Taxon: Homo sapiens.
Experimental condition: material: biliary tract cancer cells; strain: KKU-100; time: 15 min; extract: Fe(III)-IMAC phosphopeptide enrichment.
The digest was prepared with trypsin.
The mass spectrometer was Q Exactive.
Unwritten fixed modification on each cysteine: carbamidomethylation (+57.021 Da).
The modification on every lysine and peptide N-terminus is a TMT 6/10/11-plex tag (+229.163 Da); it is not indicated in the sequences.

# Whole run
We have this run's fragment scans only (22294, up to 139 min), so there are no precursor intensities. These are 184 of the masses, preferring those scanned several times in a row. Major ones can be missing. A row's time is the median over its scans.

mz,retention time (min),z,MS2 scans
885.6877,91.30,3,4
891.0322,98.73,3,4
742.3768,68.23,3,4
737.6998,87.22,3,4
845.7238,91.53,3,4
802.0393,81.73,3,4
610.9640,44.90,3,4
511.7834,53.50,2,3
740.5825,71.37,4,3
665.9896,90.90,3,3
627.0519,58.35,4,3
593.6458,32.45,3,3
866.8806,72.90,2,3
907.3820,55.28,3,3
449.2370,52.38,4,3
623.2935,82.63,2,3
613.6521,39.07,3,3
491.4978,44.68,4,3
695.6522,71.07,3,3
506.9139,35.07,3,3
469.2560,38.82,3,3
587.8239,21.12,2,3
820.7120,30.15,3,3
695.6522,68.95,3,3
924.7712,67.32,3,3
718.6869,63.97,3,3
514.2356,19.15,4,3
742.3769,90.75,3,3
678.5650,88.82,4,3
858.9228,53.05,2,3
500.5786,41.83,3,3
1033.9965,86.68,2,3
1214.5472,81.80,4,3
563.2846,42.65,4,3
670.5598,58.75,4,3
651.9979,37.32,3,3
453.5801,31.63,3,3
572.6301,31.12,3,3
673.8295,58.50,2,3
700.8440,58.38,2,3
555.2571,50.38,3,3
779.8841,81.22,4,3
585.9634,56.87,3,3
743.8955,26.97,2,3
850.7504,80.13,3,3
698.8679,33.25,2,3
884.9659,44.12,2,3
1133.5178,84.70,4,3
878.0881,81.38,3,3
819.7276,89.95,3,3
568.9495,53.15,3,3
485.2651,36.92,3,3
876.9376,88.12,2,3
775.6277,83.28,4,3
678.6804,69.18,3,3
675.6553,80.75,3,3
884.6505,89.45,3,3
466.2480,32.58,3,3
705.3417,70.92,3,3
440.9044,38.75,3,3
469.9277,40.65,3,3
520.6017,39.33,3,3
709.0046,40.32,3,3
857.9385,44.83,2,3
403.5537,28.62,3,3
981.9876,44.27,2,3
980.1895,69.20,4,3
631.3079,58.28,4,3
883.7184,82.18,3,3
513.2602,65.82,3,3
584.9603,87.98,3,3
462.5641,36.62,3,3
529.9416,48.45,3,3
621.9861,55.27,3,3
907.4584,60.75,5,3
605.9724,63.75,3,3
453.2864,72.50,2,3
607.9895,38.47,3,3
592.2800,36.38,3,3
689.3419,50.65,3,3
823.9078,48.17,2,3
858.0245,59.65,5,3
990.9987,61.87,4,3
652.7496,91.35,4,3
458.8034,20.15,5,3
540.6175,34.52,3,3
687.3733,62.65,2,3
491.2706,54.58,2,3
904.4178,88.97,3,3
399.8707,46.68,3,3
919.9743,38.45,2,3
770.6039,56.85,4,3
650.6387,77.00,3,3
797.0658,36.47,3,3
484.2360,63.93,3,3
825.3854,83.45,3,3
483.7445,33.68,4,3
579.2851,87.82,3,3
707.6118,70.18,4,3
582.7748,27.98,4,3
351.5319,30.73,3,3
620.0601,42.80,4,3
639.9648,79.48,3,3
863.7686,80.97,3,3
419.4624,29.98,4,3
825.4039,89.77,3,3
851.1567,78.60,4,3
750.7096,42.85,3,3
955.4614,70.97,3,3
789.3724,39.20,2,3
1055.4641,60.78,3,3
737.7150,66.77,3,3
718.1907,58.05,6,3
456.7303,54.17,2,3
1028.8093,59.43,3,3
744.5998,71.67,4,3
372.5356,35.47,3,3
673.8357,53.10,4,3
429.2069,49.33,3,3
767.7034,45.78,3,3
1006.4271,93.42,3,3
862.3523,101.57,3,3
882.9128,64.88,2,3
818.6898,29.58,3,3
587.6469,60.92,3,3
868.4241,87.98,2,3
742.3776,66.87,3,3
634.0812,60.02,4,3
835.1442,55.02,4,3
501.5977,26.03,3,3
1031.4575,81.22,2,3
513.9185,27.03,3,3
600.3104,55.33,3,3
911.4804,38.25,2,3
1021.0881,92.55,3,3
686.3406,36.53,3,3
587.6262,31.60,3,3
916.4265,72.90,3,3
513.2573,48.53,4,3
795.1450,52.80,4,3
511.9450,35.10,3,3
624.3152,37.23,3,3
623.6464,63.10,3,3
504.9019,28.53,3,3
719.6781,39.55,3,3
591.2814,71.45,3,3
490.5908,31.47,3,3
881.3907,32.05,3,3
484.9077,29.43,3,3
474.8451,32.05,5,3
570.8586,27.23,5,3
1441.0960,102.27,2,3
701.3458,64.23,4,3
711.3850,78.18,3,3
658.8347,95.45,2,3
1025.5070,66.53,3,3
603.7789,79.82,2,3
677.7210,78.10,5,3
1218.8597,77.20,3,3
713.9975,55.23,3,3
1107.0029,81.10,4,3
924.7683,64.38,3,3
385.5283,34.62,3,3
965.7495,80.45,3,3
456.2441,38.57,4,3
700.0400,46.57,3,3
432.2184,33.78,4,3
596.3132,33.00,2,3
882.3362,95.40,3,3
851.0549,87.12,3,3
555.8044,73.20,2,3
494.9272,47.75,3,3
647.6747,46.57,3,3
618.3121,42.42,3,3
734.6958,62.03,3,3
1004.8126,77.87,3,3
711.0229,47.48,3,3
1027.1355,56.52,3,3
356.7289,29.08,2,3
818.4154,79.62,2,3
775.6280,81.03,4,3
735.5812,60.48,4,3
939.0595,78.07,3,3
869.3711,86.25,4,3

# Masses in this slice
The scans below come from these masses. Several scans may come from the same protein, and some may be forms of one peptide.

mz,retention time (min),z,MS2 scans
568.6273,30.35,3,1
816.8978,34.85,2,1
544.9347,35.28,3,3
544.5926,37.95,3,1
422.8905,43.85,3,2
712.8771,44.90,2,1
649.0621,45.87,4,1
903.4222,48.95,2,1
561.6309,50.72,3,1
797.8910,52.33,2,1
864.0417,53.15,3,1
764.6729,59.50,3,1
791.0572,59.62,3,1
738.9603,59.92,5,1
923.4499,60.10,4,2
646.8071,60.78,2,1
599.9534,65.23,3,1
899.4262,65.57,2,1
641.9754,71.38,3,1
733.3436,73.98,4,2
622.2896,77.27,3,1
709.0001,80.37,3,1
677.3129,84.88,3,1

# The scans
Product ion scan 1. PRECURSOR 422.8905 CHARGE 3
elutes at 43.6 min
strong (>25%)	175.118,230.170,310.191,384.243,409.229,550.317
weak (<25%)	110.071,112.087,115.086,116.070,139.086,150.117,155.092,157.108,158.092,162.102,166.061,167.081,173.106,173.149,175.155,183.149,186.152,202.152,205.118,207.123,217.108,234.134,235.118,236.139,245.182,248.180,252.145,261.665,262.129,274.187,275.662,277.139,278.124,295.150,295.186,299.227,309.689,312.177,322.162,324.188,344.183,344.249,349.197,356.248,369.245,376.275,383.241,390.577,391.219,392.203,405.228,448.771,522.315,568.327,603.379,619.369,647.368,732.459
Leading candidate: PGPS(+79.97)PLPHR
Match confidence: 99%
Alternative assignments: n/a
Identified fragments:
  175.118 y1 +R
  312.177 y2 +H
  409.229 y3 +P
  205.118 y3 2+
  522.315 y4 +L
  619.369 y5 +P
  384.243 b2 +PG
  157.108 y1-H2O
  158.092 y1-NH3
  295.150 y2-NH3
  391.219 y3-H2O
  392.203 y3-NH3
  550.317 b4-H3PO4
  647.368 b5-H3PO4
  299.227 a1
  356.248 a2
  207.123 PH-CO internal
  235.118 PH internal
  110.071 immonium H
  112.087 immonium R-NH3
  230.170 whole tag

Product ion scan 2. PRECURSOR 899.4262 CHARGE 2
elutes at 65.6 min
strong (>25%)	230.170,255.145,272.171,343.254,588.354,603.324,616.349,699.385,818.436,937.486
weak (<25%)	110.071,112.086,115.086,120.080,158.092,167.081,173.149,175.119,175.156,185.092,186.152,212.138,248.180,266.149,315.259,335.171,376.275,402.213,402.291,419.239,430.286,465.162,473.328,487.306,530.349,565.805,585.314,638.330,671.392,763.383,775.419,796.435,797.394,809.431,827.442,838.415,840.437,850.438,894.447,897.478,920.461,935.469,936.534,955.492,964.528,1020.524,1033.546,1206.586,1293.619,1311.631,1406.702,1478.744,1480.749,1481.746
Leading candidate: LSGEM(+15.99)PPAS(+79.97)PSFPR
Match confidence: 98%
Alternative assignments: n/a
Identified fragments:
  175.119 y1 +R
  272.171 y2 +P
  419.239 y3 +F
  603.324 y5 +PS
  343.254 b1 +L
  430.286 b2 +S
  487.306 b3 +G
  616.349 b4 +E
  763.383 b5 +M(+15.99)
  158.092 y1-NH3
  255.145 y2-NH3
  402.213 y3-NH3
  585.314 y5-H2O
  840.437 y8-H3PO4
  937.486 y9-H3PO4
  699.385 b5-CH4SO
  796.435 b6-CH4SO
  964.528 b8-CH4SO
  315.259 a1
  402.291 a2
  588.354 a4
  850.438 precursor-H3PO4 2+
  266.149 PPA internal
  112.086 immonium R-NH3
  120.080 immonium F
  230.170 whole tag

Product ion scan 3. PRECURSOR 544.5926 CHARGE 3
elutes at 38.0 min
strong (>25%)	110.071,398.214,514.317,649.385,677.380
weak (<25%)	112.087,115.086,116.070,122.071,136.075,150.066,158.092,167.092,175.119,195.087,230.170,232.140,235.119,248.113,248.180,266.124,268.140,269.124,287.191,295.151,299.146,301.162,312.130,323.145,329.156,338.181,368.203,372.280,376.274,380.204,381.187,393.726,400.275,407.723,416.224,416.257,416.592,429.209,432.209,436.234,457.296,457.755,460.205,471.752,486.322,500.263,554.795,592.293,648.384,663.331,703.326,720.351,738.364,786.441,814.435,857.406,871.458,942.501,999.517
Leading candidate: GLGGYHGAGHPS(+79.97)GR
Match confidence: 99%
Alternative assignments: n/a
Identified fragments:
  175.119 y1 +R
  232.140 y2 +G
  287.191 b1 +G
  400.275 b2 +L
  457.296 b3 +G
  514.317 b4 +G
  677.380 b5 +Y
  814.435 b6 +H
  407.723 b6 2+
  871.458 b7 +G
  436.234 b7 2+
  942.501 b8 +A
  471.752 b8 2+
  999.517 b9 +G
  500.263 b9 2+
  158.092 y1-NH3
  301.162 y3-H3PO4
  398.214 y4-H3PO4
  268.140 y5-H3PO4 2+
  592.293 y6-H3PO4
  663.331 y7-H3PO4
  720.351 y8-H3PO4
  857.406 y9-H3PO4
  429.209 y9-H3PO4 2+
  372.280 a2
  486.322 a4
  649.385 a5
  786.441 a6
  167.092 HG-CO internal
  195.087 HG internal
  235.119 HP internal
  266.124 HGA internal
  323.145 HGAG internal
  110.071 immonium H
  112.087 immonium R-NH3
  136.075 immonium Y
  230.170 whole tag

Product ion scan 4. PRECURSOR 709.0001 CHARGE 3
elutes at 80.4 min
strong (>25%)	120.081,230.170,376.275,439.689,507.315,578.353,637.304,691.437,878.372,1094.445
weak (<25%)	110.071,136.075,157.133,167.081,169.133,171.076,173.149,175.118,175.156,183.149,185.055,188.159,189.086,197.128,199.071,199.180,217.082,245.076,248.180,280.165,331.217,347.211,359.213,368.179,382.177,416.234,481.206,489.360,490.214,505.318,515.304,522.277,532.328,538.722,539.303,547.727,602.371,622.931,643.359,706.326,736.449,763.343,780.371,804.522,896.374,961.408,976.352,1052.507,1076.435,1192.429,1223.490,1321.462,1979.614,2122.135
Leading candidate: EYDS(+79.97)GDTDEIIAMK
Match confidence: 99%
Alternative assignments: n/a
Identified fragments:
  376.275 y1 +K
  507.315 y2 +M
  578.353 y3 +A
  691.437 y4 +I
  804.522 y5 +I
  359.213 b1 +E
  522.277 b2 +Y
  637.304 b3 +D
  976.352 b6 +S(+79.97)GD
  1192.429 b8 +TD
  1321.462 b9 +E
  706.326 b4-H3PO4
  763.343 b5-H3PO4
  878.372 b6-H3PO4
  1094.445 b8-H3PO4
  1223.490 b9-H3PO4
  331.217 a1
  189.086 DT-CO internal
  199.071 DT-H2O internal
  217.082 DT internal
  245.076 DE internal
  136.075 immonium Y
  230.170 whole tag

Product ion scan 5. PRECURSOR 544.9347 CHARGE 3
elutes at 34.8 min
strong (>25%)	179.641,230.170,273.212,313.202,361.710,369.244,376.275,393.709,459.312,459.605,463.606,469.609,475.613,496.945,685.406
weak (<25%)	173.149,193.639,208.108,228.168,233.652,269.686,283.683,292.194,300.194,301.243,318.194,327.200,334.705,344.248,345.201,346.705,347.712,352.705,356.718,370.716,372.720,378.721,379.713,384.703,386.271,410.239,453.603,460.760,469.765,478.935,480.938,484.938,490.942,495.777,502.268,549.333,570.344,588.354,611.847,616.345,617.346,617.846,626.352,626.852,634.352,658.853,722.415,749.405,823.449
Leading candidate: RPM(+15.99)SS(+79.97)PEM(+15.99)K
Match confidence: 75%
Alternative assignments: RPM(+15.99)S(+79.97)SPEM(+15.99)K (15%)
The peaks do not settle the modification site.
Identified fragments for the first candidate:
  376.275 y1 +K
  749.405 y4 +PEM(+15.99)
  386.271 b1 +R
  193.639 b1 2+
  459.312 y2-CH4SO
  588.354 y3-CH4SO
  634.352 y3-H2O
  685.406 y4-CH4SO
  233.652 b2-NH3 2+
  393.709 b5-H3PO4 2+
  230.170 whole tag

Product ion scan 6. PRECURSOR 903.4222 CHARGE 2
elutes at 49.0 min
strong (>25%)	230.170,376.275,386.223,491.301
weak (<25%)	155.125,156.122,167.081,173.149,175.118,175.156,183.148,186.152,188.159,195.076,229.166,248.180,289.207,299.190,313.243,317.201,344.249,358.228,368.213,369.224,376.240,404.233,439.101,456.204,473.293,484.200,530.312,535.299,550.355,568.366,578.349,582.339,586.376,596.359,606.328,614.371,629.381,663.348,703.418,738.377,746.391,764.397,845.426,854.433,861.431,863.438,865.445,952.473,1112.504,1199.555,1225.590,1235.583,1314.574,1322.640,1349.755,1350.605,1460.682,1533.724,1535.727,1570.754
Leading candidate: SS(+79.97)PICSTTGDDK
Match confidence: 98%
Alternative assignments: n/a
Identified fragments:
  376.275 y1 +K
  491.301 y2 +D
  606.328 y3 +D
  663.348 y4 +G
  764.397 y5 +T
  865.445 y6 +T
  952.473 y7 +S
  1112.504 y8 +C
  1225.590 y9 +I
  1322.640 y10 +P
  317.201 b1 +S
  484.200 b2 +S(+79.97)
  473.293 y2-H2O
  746.391 y5-H2O
  386.223 b2-H3PO4
  596.359 b4-H3PO4
  289.207 a1
  456.204 a2
  854.433 precursor-H3PO4 2+
  230.170 whole tag

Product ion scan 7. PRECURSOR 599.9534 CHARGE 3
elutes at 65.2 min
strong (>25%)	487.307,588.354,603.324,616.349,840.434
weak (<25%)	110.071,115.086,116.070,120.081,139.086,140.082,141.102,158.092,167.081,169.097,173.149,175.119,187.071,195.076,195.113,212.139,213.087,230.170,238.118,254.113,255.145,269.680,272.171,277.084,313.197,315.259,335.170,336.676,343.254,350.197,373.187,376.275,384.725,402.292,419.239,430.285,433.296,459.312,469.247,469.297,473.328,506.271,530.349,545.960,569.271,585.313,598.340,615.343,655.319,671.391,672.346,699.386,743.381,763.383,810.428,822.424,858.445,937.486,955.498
Same neutral mass as scan 2, in a different charge state and at about the same time. Shared peaks include scan 2's b2, b3, b4, b5, y1, y2, y3 and y5.
Leading candidate: LSGEM(+15.99)PPAS(+79.97)PSFPR
Match confidence: 99%
Alternative assignments: n/a
Identified fragments:
  175.119 y1 +R
  272.171 y2 +P
  419.239 y3 +F
  506.271 y4 +S
  603.324 y5 +P
  343.254 b1 +L
  430.285 b2 +S
  487.307 b3 +G
  616.349 b4 +E
  763.383 b5 +M(+15.99)
  158.092 y1-NH3
  255.145 y2-NH3
  585.313 y5-H2O
  672.346 y6-H3PO4
  336.676 y6-H3PO4 2+
  743.381 y7-H3PO4
  840.434 y8-H3PO4
  937.486 y9-H3PO4
  469.247 y9-H3PO4 2+
  469.297 b3-H2O
  598.340 b4-H2O
  699.386 b5-CH4SO
  315.259 a1
  402.292 a2
  459.312 a3
  588.354 a4
  141.102 PA-CO internal
  169.097 PA internal
  187.071 GE internal
  195.113 PP internal
  277.084 EM(+15.99) internal
  120.081 immonium F
  230.170 whole tag

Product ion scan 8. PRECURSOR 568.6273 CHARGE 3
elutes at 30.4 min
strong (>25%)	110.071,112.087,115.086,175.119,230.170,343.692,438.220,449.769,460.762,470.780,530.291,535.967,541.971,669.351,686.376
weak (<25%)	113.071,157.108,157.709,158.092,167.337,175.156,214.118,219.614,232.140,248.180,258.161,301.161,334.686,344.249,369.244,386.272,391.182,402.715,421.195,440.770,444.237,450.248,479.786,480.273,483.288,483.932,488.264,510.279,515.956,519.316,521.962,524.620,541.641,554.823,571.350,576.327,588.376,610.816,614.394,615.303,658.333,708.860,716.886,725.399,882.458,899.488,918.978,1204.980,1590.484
Leading candidate: RGGADVNIRHS(+79.97)GR
Match confidence: 99%
Alternative assignments: n/a
Identified fragments:
  175.119 y1 +R
  232.140 y2 +G
  421.195 y11 3+
  386.272 b1 +R
  571.350 b4 +GGA
  686.376 b5 +D
  343.692 b5 2+
  899.488 b7 +VN
  450.248 b7 2+
  157.108 y1-H2O
  158.092 y1-NH3
  301.161 y3-H3PO4
  438.220 y4-H3PO4
  219.614 y4-H3PO4 2+
  460.762 y8-H3PO4 2+
  610.816 y12-H3PO4 2+
  483.288 b3-NH3
  669.351 b5-NH3
  334.686 b5-H2O 2+
  882.458 b7-NH3
  576.327 b9-NH3 2+
  535.967 precursor-H3PO4 3+
  214.118 VN internal
  110.071 immonium H
  112.087 immonium R-NH3
  230.170 whole tag

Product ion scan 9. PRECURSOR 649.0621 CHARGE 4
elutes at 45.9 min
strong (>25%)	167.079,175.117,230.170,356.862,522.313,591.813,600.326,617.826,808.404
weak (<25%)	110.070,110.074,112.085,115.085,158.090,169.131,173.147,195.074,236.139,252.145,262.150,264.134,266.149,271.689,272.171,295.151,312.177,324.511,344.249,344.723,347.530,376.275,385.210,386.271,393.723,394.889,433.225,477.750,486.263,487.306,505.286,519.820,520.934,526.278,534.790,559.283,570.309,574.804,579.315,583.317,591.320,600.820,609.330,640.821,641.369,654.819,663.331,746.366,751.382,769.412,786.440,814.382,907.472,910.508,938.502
Leading candidate: RREDQGPPCPS(+79.97)PVGGGDPLHR
Match confidence: 99%
Alternative assignments: n/a
Identified fragments:
  175.117 y1 +R
  312.177 y2 +H
  522.313 y4 +PL
  751.382 y7 +GGD
  808.404 y8 +G
  907.472 y9 +V
  386.271 b1 +R
  271.689 b2 2+ +R
  786.440 b4 +ED
  393.723 b4 2+
  486.263 b6 2+ +QG
  324.511 b6 3+
  534.790 b7 2+ +P
  356.862 b7 3+
  583.317 b8 2+ +P
  663.331 b9 2+ +C
  158.090 y1-NH3
  295.151 y2-NH3
  505.286 y4-NH3
  769.412 b4-NH3
  385.210 b4-NH3 2+
  477.750 b6-NH3 2+
  526.278 b7-NH3 2+
  574.804 b8-NH3 2+
  654.819 b9-NH3 2+
  746.366 b11-H3PO4 2+
  110.070 immonium H
  112.085 immonium R-NH3
  230.170 whole tag

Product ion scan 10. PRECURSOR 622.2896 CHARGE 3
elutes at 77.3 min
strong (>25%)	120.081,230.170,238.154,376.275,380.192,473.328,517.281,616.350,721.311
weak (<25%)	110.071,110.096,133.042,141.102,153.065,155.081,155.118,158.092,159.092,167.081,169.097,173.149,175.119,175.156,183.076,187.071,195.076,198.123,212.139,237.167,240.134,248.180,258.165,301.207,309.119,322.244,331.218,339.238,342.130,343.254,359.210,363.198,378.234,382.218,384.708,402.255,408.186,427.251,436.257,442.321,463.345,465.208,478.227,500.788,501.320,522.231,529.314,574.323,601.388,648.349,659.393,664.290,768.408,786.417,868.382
Leading candidate: TADVTS(+79.97)LFGGEDTSR
Match confidence: 50%
Alternative assignments: TADVT(+79.97)SLFGGEDTSR (45%)
The peaks do not settle the modification site.
Identified fragments for the first candidate:
  175.119 y1 +R
  363.198 y3 +TS
  478.227 y4 +D
  664.290 y6 +GE
  721.311 y7 +G
  868.382 y8 +F
  331.218 b1 +T
  402.255 b2 +A
  517.281 b3 +D
  616.350 b4 +V
  158.092 y1-NH3
  786.417 b6-H3PO4
  120.081 immonium F
  230.170 whole tag

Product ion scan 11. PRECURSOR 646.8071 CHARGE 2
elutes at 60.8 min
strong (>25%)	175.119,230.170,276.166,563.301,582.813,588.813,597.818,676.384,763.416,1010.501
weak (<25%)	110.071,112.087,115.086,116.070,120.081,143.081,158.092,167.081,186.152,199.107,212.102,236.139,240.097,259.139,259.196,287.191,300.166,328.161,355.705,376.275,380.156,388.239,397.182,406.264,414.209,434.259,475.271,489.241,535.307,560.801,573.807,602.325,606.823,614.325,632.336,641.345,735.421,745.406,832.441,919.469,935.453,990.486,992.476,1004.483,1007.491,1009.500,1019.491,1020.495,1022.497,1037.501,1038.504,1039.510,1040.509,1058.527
Leading candidate: GFELSSS(+79.97)TR
Match confidence: 65%
Alternative assignments: GFELS(+79.97)SSTR (20%); GFELSS(+79.97)STR (15%)
The peaks do not settle the modification site.
Identified fragments for the first candidate:
  175.119 y1 +R
  276.166 y2 +T
  287.191 b1 +G
  434.259 b2 +F
  563.301 b3 +E
  676.384 b4 +L
  763.416 b5 +S
  158.092 y1-NH3
  259.139 y2-NH3
  632.336 y6-H3PO4
  745.406 b5-H2O
  832.441 b6-H2O
  919.469 b7-H3PO4
  259.196 a1
  406.264 a2
  535.307 a3
  735.421 a5
  597.818 precursor-H3PO4 2+
  112.087 immonium R-NH3
  120.081 immonium F
  230.170 whole tag

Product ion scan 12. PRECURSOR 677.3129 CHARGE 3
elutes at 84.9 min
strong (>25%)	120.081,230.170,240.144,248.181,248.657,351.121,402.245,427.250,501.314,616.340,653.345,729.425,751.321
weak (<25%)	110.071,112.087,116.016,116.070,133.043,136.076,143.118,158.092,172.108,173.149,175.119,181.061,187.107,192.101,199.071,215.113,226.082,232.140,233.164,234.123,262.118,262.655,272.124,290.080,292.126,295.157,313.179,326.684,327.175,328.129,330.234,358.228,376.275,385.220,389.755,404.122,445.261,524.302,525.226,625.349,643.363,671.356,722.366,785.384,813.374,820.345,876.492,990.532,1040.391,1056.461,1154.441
Leading candidate: QS(+79.97)PECENFLDVGLGR
Match confidence: 99%
Alternative assignments: n/a
Identified fragments:
  175.119 y1 +R
  232.140 y2 +G
  402.245 y4 +GL
  501.314 y5 +V
  616.340 y6 +D
  729.425 y7 +L
  876.492 y8 +F
  990.532 y9 +N
  358.228 b1 +Q
  525.226 b2 +S(+79.97)
  751.321 b4 +PE
  1040.391 b6 +CE
  1154.441 b7 +N
  158.092 y1-NH3
  215.113 y2-NH3
  385.220 y4-NH3
  427.250 b2-H3PO4
  524.302 b3-H3PO4
  653.345 b4-H3PO4
  813.374 b5-H3PO4
  1056.461 b7-H3PO4
  330.234 a1
  234.123 NF-CO internal
  262.118 NF internal
  272.124 DVG internal
  290.080 EC internal
  404.122 CEN internal
  112.087 immonium R-NH3
  120.081 immonium F
  133.043 immonium C(cam)
  230.170 whole tag

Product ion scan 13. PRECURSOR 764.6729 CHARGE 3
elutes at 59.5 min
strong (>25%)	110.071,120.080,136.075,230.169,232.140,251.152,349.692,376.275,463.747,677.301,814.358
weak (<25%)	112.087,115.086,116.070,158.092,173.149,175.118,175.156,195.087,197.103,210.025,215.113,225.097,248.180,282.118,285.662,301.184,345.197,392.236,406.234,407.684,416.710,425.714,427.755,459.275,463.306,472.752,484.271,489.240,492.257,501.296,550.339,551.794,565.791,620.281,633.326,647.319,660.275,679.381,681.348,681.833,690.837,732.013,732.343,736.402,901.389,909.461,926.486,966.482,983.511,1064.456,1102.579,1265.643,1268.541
Leading candidate: DRQS(+79.97)LDGFYSHGMGAEGR
Match confidence: 99%
Alternative assignments: n/a
Identified fragments:
  175.118 y1 +R
  232.140 y2 +G
  489.240 y5 +GAE
  620.281 y6 +M
  677.301 y7 +G
  814.358 y8 +H
  407.684 y8 2+
  901.389 y9 +S
  1064.456 y10 +Y
  1268.541 y12 +GF
  345.197 b1 +D
  501.296 b2 +R
  251.152 b2 2+
  158.092 y1-NH3
  215.113 y2-NH3
  660.275 y7-NH3
  484.271 b2-NH3
  349.692 b4-H3PO4 2+
  406.234 b5-H3PO4 2+
  926.486 b6-H3PO4
  463.747 b6-H3PO4 2+
  983.511 b7-H3PO4
  492.257 b7-H3PO4 2+
  565.791 b8-H3PO4 2+
  647.319 b9-H3PO4 2+
  690.837 b10-H3PO4 2+
  732.013 precursor-H3PO4 3+
  195.087 HG internal
  197.103 SH-CO internal
  225.097 SH internal
  282.118 SHG internal
  110.071 immonium H
  112.087 immonium R-NH3
  120.080 immonium F
  136.075 immonium Y
  230.169 whole tag
  732.343 precursor-H3PO4 3+ 13C

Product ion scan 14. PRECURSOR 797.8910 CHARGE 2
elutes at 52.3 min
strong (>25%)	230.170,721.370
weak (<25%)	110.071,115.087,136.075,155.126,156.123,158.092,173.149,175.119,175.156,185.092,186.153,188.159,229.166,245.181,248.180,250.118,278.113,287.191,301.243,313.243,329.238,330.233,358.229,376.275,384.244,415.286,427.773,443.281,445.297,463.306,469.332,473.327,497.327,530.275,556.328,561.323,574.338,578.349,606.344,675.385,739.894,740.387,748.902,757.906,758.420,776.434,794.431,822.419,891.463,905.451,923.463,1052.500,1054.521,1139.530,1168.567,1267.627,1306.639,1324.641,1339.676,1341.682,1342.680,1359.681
Leading candidate: VNYDTTES(+79.97)K
Match confidence: 95%
Alternative assignments: n/a
Identified fragments:
  376.275 y1 +K
  329.238 b1 +V
  443.281 b2 +N
  606.344 b3 +Y
  721.370 b4 +D
  822.419 b5 +T
  923.463 b6 +T
  1052.500 b7 +E
  445.297 y2-H3PO4
  574.338 y3-H3PO4
  675.385 y4-H3PO4
  776.434 y5-H3PO4
  891.463 y6-H3PO4
  1054.521 y7-H3PO4
  1168.567 y8-H3PO4
  905.451 b6-H2O
  301.243 a1
  415.286 a2
  578.349 a3
  748.902 precursor-H3PO4 2+
  250.118 NY-CO internal
  278.113 NY internal
  136.075 immonium Y
  230.170 whole tag

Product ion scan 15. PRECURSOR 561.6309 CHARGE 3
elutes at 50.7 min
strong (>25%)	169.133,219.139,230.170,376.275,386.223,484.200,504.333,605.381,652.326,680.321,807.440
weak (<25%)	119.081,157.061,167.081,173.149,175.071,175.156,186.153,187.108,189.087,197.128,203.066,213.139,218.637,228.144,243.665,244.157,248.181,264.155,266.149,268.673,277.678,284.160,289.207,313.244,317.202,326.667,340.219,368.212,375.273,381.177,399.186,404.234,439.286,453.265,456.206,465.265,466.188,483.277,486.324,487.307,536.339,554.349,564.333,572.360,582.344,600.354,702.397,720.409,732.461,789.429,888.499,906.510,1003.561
Leading candidate: SS(+79.97)PVPVSDTQK
Match confidence: 99%
Alternative assignments: n/a
Identified fragments:
  376.275 y1 +K
  504.333 y2 +Q
  605.381 y3 +T
  720.409 y4 +D
  807.440 y5 +S
  906.510 y6 +V
  1003.561 y7 +P
  368.212 y8 3+ +V
  317.202 b1 +S
  484.200 b2 +S(+79.97)
  680.321 b4 +PV
  486.324 y2-H2O
  487.307 y2-NH3
  244.157 y2-NH3 2+
  702.397 y4-H2O
  789.429 y5-H2O
  888.499 y6-H2O
  386.223 b2-H3PO4
  466.188 b2-H2O
  483.277 b3-H3PO4
  582.344 b4-H3PO4
  289.207 a1
  456.206 a2
  652.326 a4
  169.133 PV-CO internal
  175.071 SD-CO internal
  187.108 VS internal
  197.128 PV internal
  203.066 SD internal
  266.149 PVS-H2O internal
  284.160 PVS internal
  399.186 PVSD internal
  230.170 whole tag

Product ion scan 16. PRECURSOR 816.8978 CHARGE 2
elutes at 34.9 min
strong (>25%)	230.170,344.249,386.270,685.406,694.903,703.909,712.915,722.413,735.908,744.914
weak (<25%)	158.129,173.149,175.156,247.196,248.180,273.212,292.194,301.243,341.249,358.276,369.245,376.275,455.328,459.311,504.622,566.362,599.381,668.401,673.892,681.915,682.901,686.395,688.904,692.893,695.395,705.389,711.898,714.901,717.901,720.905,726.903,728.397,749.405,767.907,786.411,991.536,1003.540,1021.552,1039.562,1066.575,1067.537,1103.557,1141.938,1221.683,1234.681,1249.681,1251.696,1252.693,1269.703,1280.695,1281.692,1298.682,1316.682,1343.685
Leading candidate: RPM(+15.99)S(+79.97)SPEM(+15.99)K
Match confidence: 45%
Alternative assignments: RPM(+15.99)SS(+79.97)PEM(+15.99)K (45%)
The peaks do not settle the modification site.
Identified fragments for the first candidate:
  376.275 y1 +K
  749.405 y4 +PEM(+15.99)
  386.270 b1 +R
  459.311 y2-CH4SO
  685.406 y4-CH4SO
  566.362 b3-CH4SO
  786.411 b5-H3PO4
  358.276 a1
  455.328 a2
  767.907 precursor-H3PO4 2+
  230.170 whole tag

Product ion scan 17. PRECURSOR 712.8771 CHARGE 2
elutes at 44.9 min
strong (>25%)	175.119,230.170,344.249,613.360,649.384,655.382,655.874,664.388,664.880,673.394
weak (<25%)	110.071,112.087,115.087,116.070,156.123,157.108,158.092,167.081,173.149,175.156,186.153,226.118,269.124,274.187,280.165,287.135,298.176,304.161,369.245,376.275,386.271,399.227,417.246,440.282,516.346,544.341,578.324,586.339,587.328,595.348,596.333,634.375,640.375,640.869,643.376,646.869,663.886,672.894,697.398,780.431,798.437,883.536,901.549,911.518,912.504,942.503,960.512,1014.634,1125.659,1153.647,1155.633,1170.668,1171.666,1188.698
Leading candidate: RASS(+79.97)PSLIER
Match confidence: 85%
Alternative assignments: RASSPS(+79.97)LIER (10%)
The peaks do not settle the modification site.
Identified fragments for the first candidate:
  175.119 y1 +R
  304.161 y2 +E
  417.246 y3 +I
  386.271 b1 +R
  544.341 b3 +AS
  157.108 y1-H2O
  158.092 y1-NH3
  287.135 y2-NH3
  440.282 b2-NH3
  613.360 b4-H3PO4
  516.346 a3
  663.886 precursor-H3PO4 2+
  280.165 PSL-H2O internal
  298.176 PSL internal
  112.087 immonium R-NH3
  230.170 whole tag

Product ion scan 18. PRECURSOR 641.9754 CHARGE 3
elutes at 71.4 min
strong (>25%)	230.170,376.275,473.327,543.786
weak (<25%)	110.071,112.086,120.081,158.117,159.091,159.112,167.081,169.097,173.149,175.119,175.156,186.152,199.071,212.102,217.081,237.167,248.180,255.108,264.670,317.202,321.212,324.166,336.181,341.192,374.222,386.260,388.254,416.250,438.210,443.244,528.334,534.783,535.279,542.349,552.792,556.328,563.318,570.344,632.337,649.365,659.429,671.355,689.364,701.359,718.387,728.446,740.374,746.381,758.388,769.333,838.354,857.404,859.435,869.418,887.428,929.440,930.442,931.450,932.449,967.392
Leading candidate: SGS(+79.97)LDSELSVS(+79.97)PK
Match confidence: 50%
Alternative assignments: SGS(+79.97)LDSELS(+79.97)VSPK (45%)
The peaks do not settle the modification site.
Identified fragments for the first candidate:
  376.275 y1 +K
  473.327 y2 +P
  237.167 y2 2+
  534.783 y7 2+
  317.202 b1 +S
  374.222 b2 +G
  769.333 b5 +S(+79.97)LD
  542.349 y3-H3PO4
  321.212 y4-H3PO4 2+
  728.446 y5-H3PO4
  443.244 b3-H3PO4
  556.328 b4-H3PO4
  671.355 b5-H3PO4
  758.388 b6-H3PO4
  838.354 b6-H2O
  887.428 b7-H3PO4
  967.392 b7-H2O
  230.170 whole tag

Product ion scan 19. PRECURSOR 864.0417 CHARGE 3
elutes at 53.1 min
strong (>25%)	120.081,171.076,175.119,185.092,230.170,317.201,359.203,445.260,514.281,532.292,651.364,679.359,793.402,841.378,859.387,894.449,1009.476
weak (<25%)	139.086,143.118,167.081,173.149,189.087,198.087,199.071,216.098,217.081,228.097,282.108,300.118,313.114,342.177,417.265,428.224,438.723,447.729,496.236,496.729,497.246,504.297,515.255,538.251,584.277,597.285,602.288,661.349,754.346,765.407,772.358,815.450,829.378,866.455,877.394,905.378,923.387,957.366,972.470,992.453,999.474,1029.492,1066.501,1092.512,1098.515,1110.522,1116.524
Leading candidate: SQSFNTDTTTSGISSM(+15.99)SSS(+79.97)PSR
Match confidence: 95%
Alternative assignments: n/a
Identified fragments:
  175.119 y1 +R
  359.203 y3 +PS
  317.201 b1 +S
  445.260 b2 +Q
  532.292 b3 +S
  679.359 b4 +F
  793.402 b5 +N
  894.449 b6 +T
  1009.476 b7 +D
  1110.522 b8 +T
  342.177 y3-NH3
  428.224 y4-H3PO4
  515.255 y5-H3PO4
  602.288 y6-H3PO4
  923.387 y9-H3PO4
  957.366 y9-CH4SO
  514.281 b3-H2O
  661.349 b4-H2O
  992.453 b7-NH3
  1092.512 b8-H2O
  417.265 a2
  504.297 a3
  651.364 a4
  765.407 a5
  866.455 a6
  167.081 PS-H2O internal
  171.076 TS-H2O internal
  185.092 PS internal
  189.087 TS internal
  198.087 QS-H2O internal
  199.071 TD-H2O internal
  216.098 QS internal
  217.081 TD internal
  120.081 immonium F
  230.170 whole tag

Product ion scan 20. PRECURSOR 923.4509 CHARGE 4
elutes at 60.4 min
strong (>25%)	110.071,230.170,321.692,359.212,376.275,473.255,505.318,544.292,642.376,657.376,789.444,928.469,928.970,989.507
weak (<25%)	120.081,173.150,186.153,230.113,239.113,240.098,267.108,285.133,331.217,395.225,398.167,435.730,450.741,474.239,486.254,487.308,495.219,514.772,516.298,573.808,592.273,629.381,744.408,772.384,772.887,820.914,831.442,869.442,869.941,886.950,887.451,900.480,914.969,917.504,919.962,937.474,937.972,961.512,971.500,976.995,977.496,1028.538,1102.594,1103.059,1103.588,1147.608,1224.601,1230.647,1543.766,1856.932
Leading candidate: ENALSSGTLQEEQRT(+79.97)PPPGQDTQQFHEK
Match confidence: 99%
Alternative assignments: n/a
Identified fragments:
  376.275 y1 +K
  505.318 y2 +E
  642.376 y3 +H
  321.692 y3 2+
  789.444 y4 +F
  395.225 y4 2+
  917.504 y5 +Q
  573.808 y7 2+ +TQ
  1543.766 y11
  772.384 y11 2+
  820.914 y12 2+ +P
  869.442 y13 2+ +P
  359.212 b1 +E
  473.255 b2 +N
  544.292 b3 +A
  657.376 b4 +L
  744.408 b5 +S
  831.442 b6 +S
  989.507 b8 +GT
  1102.594 b9 +L
  1230.647 b10 +Q
  886.950 b14 2+
  487.308 y2-H2O
  900.480 y5-NH3
  450.741 y5-NH3 2+
  1028.538 y6-NH3
  514.772 y6-NH3 2+
  971.500 b8-H2O
  928.469 b15-H3PO4 2+
  976.995 b16-H3PO4 2+
  331.217 a1
  516.298 a3
  629.381 a4
  961.512 a8
  230.113 TQ internal
  239.113 HE-CO internal
  267.108 HE internal
  285.133 FH internal
  398.167 PGQD internal
  495.219 PPGQD internal
  592.273 PPPGQD internal
  110.071 immonium H
  120.081 immonium F
  230.170 whole tag
  772.887 y11 2+ 13C
  869.941 y13 2+ 13C
  887.451 b14 2+ 13C
  928.970 b15-H3PO4 2+ 13C
  977.496 b16-H3PO4 2+ 13C
  1103.588 b9 13C

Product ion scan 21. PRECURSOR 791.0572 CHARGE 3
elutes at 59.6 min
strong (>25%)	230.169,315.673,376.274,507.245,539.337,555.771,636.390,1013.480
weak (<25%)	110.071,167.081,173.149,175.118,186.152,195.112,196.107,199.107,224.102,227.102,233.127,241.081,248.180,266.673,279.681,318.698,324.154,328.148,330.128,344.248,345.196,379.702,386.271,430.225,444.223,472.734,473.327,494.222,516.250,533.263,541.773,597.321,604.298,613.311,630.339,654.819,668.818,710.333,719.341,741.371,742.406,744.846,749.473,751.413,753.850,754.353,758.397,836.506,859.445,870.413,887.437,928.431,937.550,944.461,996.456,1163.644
Leading candidate: REDQEGS(+79.97)PPETSLPYK
Match confidence: 99%
Alternative assignments: n/a
Identified fragments:
  376.274 y1 +K
  539.337 y2 +Y
  636.390 y3 +P
  318.698 y3 2+
  749.473 y4 +L
  836.506 y5 +S
  937.550 y6 +T
  1163.644 y8 +PE
  386.271 b1 +R
  630.339 b3 +ED
  315.673 b3 2+
  758.397 b4 +Q
  379.702 b4 2+
  887.437 b5 +E
  444.223 b5 2+
  944.461 b6 +G
  472.734 b6 2+
  613.311 b3-NH3
  741.371 b4-NH3
  870.413 b5-NH3
  1013.480 b7-H3PO4
  507.245 b7-H3PO4 2+
  555.771 b8-H3PO4 2+
  604.298 b9-H3PO4 2+
  668.818 b10-H3PO4 2+
  719.341 b11-H3PO4 2+
  859.445 a5
  195.112 PP internal
  199.107 PE-CO internal
  227.102 PE internal
  324.154 PPE internal
  328.148 PET internal
  230.169 whole tag

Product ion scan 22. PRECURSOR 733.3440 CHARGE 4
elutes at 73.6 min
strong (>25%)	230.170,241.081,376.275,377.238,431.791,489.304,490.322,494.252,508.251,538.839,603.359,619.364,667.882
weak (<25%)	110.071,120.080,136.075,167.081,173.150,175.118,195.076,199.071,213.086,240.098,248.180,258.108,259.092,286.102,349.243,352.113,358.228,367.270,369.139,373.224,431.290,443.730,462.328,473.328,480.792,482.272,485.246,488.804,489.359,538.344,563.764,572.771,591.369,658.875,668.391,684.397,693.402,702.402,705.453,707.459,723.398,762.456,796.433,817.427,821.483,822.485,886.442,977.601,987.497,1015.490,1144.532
Leading candidate: FLET(+79.97)DS(+79.97)EEEQEEVNEKK
Match confidence: 99%
Alternative assignments: n/a
Identified fragments:
  376.275 y1 +K
  367.270 y2 2+ +K
  431.791 y3 2+ +E
  538.344 y5 2+ +VN
  377.238 b1 +F
  490.322 b2 +L
  619.364 b3 +E
  658.875 y7-NH3 2+
  702.402 b4-H3PO4
  817.427 b5-H3PO4
  349.243 a1
  462.328 a2
  591.369 a3
  120.080 immonium F
  230.170 whole tag

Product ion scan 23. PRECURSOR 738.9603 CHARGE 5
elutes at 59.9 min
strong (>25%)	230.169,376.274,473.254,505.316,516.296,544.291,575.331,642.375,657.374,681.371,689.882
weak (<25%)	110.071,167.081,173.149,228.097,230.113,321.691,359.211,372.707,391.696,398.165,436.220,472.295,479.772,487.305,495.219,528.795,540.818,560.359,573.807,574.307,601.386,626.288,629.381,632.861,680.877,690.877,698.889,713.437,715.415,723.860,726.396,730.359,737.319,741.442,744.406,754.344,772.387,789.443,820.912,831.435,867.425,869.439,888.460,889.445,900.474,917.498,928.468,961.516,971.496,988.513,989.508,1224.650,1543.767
The same neutral mass as scan 20, at another charge and at about the same time. Recurring here: scan 20's y3 2+, y4, y5, y7 2+, y11, y11 2+, y12 2+ and y13 2+.
Leading candidate: ENALSSGTLQEEQRT(+79.97)PPPGQDTQQFHEK
Match confidence: 98%
Alternative assignments: n/a
Identified fragments:
  376.274 y1 +K
  505.316 y2 +E
  642.375 y3 +H
  321.691 y3 2+
  789.443 y4 +F
  917.498 y5 +Q
  573.807 y7 2+ +TQ
  723.860 y10 2+ +GQD
  1543.767 y11 +P
  772.387 y11 2+
  820.912 y12 2+ +P
  869.439 y13 2+ +P
  359.211 b1 +E
  473.254 b2 +N
  544.291 b3 +A
  657.374 b4 +L
  744.406 b5 +S
  831.435 b6 +S
  888.460 b7 +G
  989.508 b8 +T
  487.305 y2-H2O
  900.474 y5-NH3
  726.396 b5-H2O
  971.496 b8-H2O
  928.468 b15-H3PO4 2+
  516.296 a3
  629.381 a4
  961.516 a8
  230.113 TQ internal
  398.165 PGQD internal
  495.219 PPGQD internal
  110.071 immonium H
  230.169 whole tag
  574.307 y7 2+ 13C

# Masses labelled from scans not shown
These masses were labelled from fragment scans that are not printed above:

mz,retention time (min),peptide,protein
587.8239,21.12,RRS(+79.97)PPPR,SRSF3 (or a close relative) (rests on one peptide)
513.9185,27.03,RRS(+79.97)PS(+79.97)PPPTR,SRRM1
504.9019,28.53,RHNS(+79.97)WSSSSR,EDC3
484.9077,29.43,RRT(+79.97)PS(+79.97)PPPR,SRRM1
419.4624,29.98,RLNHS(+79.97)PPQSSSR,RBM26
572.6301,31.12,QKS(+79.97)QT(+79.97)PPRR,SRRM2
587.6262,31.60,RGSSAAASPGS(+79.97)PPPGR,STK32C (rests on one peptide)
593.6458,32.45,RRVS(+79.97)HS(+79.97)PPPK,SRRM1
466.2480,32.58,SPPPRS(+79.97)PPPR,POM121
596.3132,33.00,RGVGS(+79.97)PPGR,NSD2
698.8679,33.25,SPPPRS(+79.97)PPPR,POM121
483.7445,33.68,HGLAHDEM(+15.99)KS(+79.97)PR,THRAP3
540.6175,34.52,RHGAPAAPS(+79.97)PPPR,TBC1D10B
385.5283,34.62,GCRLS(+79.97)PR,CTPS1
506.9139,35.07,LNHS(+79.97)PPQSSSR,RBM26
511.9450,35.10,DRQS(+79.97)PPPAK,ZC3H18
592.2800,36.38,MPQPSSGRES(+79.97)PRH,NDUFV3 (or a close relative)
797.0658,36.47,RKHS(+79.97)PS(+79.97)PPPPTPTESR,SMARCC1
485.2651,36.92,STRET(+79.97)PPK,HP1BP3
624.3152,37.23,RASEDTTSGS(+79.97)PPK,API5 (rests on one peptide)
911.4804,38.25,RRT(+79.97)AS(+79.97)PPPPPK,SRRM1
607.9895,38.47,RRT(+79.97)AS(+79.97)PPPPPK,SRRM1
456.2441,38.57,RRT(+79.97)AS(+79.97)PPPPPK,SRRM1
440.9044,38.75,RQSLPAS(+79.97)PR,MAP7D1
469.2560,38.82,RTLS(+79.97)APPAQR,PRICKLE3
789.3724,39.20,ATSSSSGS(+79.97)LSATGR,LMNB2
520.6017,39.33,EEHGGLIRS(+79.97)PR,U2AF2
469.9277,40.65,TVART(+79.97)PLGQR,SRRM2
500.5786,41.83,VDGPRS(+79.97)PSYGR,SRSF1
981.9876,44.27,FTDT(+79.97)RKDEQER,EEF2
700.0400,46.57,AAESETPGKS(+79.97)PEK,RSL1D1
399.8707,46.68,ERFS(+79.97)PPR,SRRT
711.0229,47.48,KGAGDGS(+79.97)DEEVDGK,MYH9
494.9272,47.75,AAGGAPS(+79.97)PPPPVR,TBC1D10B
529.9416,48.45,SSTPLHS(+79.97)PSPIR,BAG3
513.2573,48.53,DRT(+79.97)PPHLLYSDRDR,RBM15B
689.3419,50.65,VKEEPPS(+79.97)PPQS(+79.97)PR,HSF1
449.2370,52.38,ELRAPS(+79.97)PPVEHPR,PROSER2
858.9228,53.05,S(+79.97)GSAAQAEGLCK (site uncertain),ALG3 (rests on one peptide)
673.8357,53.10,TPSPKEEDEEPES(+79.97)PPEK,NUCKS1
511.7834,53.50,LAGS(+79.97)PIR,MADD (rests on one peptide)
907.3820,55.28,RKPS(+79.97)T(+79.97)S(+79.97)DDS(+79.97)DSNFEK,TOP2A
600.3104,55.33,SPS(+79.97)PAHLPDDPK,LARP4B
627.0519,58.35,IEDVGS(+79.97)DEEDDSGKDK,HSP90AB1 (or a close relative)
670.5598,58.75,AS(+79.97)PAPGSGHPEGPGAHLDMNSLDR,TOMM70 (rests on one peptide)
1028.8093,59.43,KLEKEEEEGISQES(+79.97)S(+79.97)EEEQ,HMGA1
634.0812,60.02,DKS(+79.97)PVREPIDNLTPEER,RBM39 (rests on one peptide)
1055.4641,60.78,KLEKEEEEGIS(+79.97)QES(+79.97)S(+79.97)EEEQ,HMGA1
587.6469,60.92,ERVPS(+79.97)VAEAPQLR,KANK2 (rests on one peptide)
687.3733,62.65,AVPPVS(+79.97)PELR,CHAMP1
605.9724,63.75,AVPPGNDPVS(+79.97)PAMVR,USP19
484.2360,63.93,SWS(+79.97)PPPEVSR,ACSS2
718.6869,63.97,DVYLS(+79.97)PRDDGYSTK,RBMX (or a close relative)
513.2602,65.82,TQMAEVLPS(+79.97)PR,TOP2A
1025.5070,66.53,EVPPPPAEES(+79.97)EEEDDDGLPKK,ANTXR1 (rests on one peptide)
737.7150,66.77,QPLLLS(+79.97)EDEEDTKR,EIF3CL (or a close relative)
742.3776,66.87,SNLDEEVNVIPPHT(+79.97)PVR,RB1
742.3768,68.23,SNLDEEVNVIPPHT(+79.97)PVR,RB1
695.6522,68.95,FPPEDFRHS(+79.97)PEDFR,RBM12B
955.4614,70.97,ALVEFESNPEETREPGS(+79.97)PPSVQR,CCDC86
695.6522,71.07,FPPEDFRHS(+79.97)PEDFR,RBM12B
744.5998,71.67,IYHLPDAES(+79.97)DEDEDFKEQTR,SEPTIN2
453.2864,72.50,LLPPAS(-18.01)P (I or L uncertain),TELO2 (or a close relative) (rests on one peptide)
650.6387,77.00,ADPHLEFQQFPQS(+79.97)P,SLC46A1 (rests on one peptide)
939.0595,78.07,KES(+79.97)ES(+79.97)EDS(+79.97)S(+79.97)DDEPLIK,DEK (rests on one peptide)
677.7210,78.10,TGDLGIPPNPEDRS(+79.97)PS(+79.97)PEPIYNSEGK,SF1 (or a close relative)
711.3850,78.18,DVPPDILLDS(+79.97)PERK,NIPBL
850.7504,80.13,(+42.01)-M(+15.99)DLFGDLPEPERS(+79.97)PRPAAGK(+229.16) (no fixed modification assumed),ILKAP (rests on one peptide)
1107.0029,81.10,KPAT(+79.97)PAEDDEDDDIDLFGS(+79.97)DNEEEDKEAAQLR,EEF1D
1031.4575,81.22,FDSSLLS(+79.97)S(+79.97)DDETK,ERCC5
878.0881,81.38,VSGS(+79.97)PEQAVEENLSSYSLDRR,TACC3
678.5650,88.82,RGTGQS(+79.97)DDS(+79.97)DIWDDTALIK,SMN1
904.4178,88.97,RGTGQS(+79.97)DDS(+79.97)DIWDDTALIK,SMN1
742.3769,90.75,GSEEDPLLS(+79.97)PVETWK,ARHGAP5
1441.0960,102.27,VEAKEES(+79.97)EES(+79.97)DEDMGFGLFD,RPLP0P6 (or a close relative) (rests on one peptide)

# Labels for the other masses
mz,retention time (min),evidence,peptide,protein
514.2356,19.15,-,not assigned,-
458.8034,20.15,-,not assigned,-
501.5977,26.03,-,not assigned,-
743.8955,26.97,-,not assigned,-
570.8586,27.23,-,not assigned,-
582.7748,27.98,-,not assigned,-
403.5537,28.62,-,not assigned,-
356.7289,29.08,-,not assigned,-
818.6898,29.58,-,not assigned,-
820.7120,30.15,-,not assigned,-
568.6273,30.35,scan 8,RGGADVNIRHS(+79.97)GR,SNRNP70
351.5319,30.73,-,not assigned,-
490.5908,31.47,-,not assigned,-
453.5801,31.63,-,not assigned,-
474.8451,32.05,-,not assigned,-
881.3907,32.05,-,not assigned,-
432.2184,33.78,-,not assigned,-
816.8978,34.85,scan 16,RPM(+15.99)S(+79.97)SPEM(+15.99)K (site uncertain),HCFC1
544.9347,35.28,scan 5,RPM(+15.99)SS(+79.97)PEM(+15.99)K (site uncertain),HCFC1
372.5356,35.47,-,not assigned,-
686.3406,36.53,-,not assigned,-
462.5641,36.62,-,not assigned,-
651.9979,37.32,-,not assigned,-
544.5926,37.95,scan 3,GLGGYHGAGHPS(+79.97)GR,PKD2
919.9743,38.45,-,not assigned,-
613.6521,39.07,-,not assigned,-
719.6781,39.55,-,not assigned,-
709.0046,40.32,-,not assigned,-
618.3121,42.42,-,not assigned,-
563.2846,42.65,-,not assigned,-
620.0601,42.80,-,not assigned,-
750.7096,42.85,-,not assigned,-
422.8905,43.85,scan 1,PGPS(+79.97)PLPHR,SNRNP70
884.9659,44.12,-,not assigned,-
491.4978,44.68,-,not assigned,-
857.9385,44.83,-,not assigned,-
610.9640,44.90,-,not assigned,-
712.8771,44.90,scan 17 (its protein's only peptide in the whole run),RASS(+79.97)PSLIER (site uncertain),C1orf226 (rests on one peptide)
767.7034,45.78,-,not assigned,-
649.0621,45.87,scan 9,RREDQGPPCPS(+79.97)PVGGGDPLHR,PKD2
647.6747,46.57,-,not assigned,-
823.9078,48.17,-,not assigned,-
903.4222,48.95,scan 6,SS(+79.97)PICSTTGDDK,AKAP13
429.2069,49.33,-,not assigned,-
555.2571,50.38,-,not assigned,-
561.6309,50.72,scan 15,SS(+79.97)PVPVSDTQK,NOL8
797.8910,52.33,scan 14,VNYDTTES(+79.97)K,SNRNP70
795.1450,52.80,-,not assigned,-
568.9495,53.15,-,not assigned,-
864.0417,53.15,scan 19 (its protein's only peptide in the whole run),SQSFNTDTTTSGISSM(+15.99)SSS(+79.97)PSR,RICTOR (rests on one peptide)
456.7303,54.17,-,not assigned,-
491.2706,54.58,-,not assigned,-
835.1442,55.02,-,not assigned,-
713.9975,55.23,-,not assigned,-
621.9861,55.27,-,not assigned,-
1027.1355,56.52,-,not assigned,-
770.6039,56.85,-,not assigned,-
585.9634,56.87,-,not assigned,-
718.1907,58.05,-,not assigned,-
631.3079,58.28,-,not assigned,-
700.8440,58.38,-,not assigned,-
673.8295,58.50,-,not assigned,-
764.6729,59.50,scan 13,DRQS(+79.97)LDGFYSHGMGAEGR,AKAP13
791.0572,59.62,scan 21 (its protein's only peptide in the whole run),REDQEGS(+79.97)PPETSLPYK,MYBL2 (rests on one peptide)
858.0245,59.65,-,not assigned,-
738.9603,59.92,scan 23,ENALSSGTLQEEQRT(+79.97)PPPGQDTQQFHEK,AKAP13
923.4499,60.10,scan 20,ENALSSGTLQEEQRT(+79.97)PPPGQDTQQFHEK,AKAP13
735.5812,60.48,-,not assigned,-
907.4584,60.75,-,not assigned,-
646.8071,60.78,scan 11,GFELSSS(+79.97)TR (site uncertain),PIK3C2A
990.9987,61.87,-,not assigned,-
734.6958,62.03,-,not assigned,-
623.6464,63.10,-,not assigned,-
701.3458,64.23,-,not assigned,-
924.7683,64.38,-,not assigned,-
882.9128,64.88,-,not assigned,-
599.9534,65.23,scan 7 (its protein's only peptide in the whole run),LSGEM(+15.99)PPAS(+79.97)PSFPR,L3MBTL3 (rests on one peptide)
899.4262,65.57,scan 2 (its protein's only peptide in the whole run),LSGEM(+15.99)PPAS(+79.97)PSFPR,L3MBTL3 (rests on one peptide)
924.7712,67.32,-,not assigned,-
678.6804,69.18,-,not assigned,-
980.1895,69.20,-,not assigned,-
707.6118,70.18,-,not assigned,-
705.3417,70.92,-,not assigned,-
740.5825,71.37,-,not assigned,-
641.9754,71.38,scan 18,SGS(+79.97)LDSELSVS(+79.97)PK (site uncertain),AKAP13
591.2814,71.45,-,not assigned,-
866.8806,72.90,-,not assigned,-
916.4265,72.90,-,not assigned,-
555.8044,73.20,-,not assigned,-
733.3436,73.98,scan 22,FLET(+79.97)DS(+79.97)EEEQEEVNEKK,NOL8
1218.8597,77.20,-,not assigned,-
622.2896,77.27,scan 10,TADVTS(+79.97)LFGGEDTSR (site uncertain),PIK3C2A
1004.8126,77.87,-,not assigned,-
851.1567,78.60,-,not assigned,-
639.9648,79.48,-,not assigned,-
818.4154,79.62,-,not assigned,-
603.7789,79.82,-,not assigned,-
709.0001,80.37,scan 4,EYDS(+79.97)GDTDEIIAMK,NOL8
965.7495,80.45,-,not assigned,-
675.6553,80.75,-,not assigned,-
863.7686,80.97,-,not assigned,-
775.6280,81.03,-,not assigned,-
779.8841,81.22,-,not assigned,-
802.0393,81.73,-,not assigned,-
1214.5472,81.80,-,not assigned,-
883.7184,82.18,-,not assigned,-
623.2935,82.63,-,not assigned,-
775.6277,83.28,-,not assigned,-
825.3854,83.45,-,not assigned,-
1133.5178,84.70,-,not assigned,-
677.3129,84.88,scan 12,QS(+79.97)PECENFLDVGLGR,AKAP13
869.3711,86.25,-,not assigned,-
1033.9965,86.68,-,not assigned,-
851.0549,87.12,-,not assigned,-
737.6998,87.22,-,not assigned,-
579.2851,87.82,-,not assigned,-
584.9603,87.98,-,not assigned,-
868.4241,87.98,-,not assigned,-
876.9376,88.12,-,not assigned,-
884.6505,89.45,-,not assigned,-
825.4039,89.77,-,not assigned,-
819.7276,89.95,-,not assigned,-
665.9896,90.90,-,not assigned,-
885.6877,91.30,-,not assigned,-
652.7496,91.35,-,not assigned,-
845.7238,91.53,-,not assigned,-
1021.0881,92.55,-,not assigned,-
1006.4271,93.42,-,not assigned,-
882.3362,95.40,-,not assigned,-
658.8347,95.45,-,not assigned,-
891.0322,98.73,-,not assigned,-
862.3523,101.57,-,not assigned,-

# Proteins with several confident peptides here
- Scans 1, 8 and 14: 3 peptides of U1 small nuclear ribonucleoprotein 70 kDa (SNRNP70, P08621). These scans cover residues 110-118, 201-213 and 223-231 of its 437 residues.
- Scans 3 and 9: 2 peptides of Polycystin-2 (PKD2, Q13563). These scans cover residues 140-153 and 156-176 of its 968 residues.
- Scans 4, 15 and 22: 3 peptides of Nucleolar protein 8 (NOL8, Q76FK4). These scans cover residues 267-277, 375-388 and 885-901 of its 1167 residues.
- Scans 6, 12, 13, 18, 20 and 23: 5 peptides of A-kinase anchor protein 13 (AKAP13, Q12802). These scans cover residues 649-660, 939-966, 1410-1424, 1504-1521 and 2718-2730 of its 2813 residues.
- Scans 10 and 11: 2 peptides of Phosphatidylinositol 4-phosphate 3-kinase C2 domain-containing subunit alpha (PIK3C2A, O00443). These scans cover residues 54-62 and 614-628 of its 1686 residues.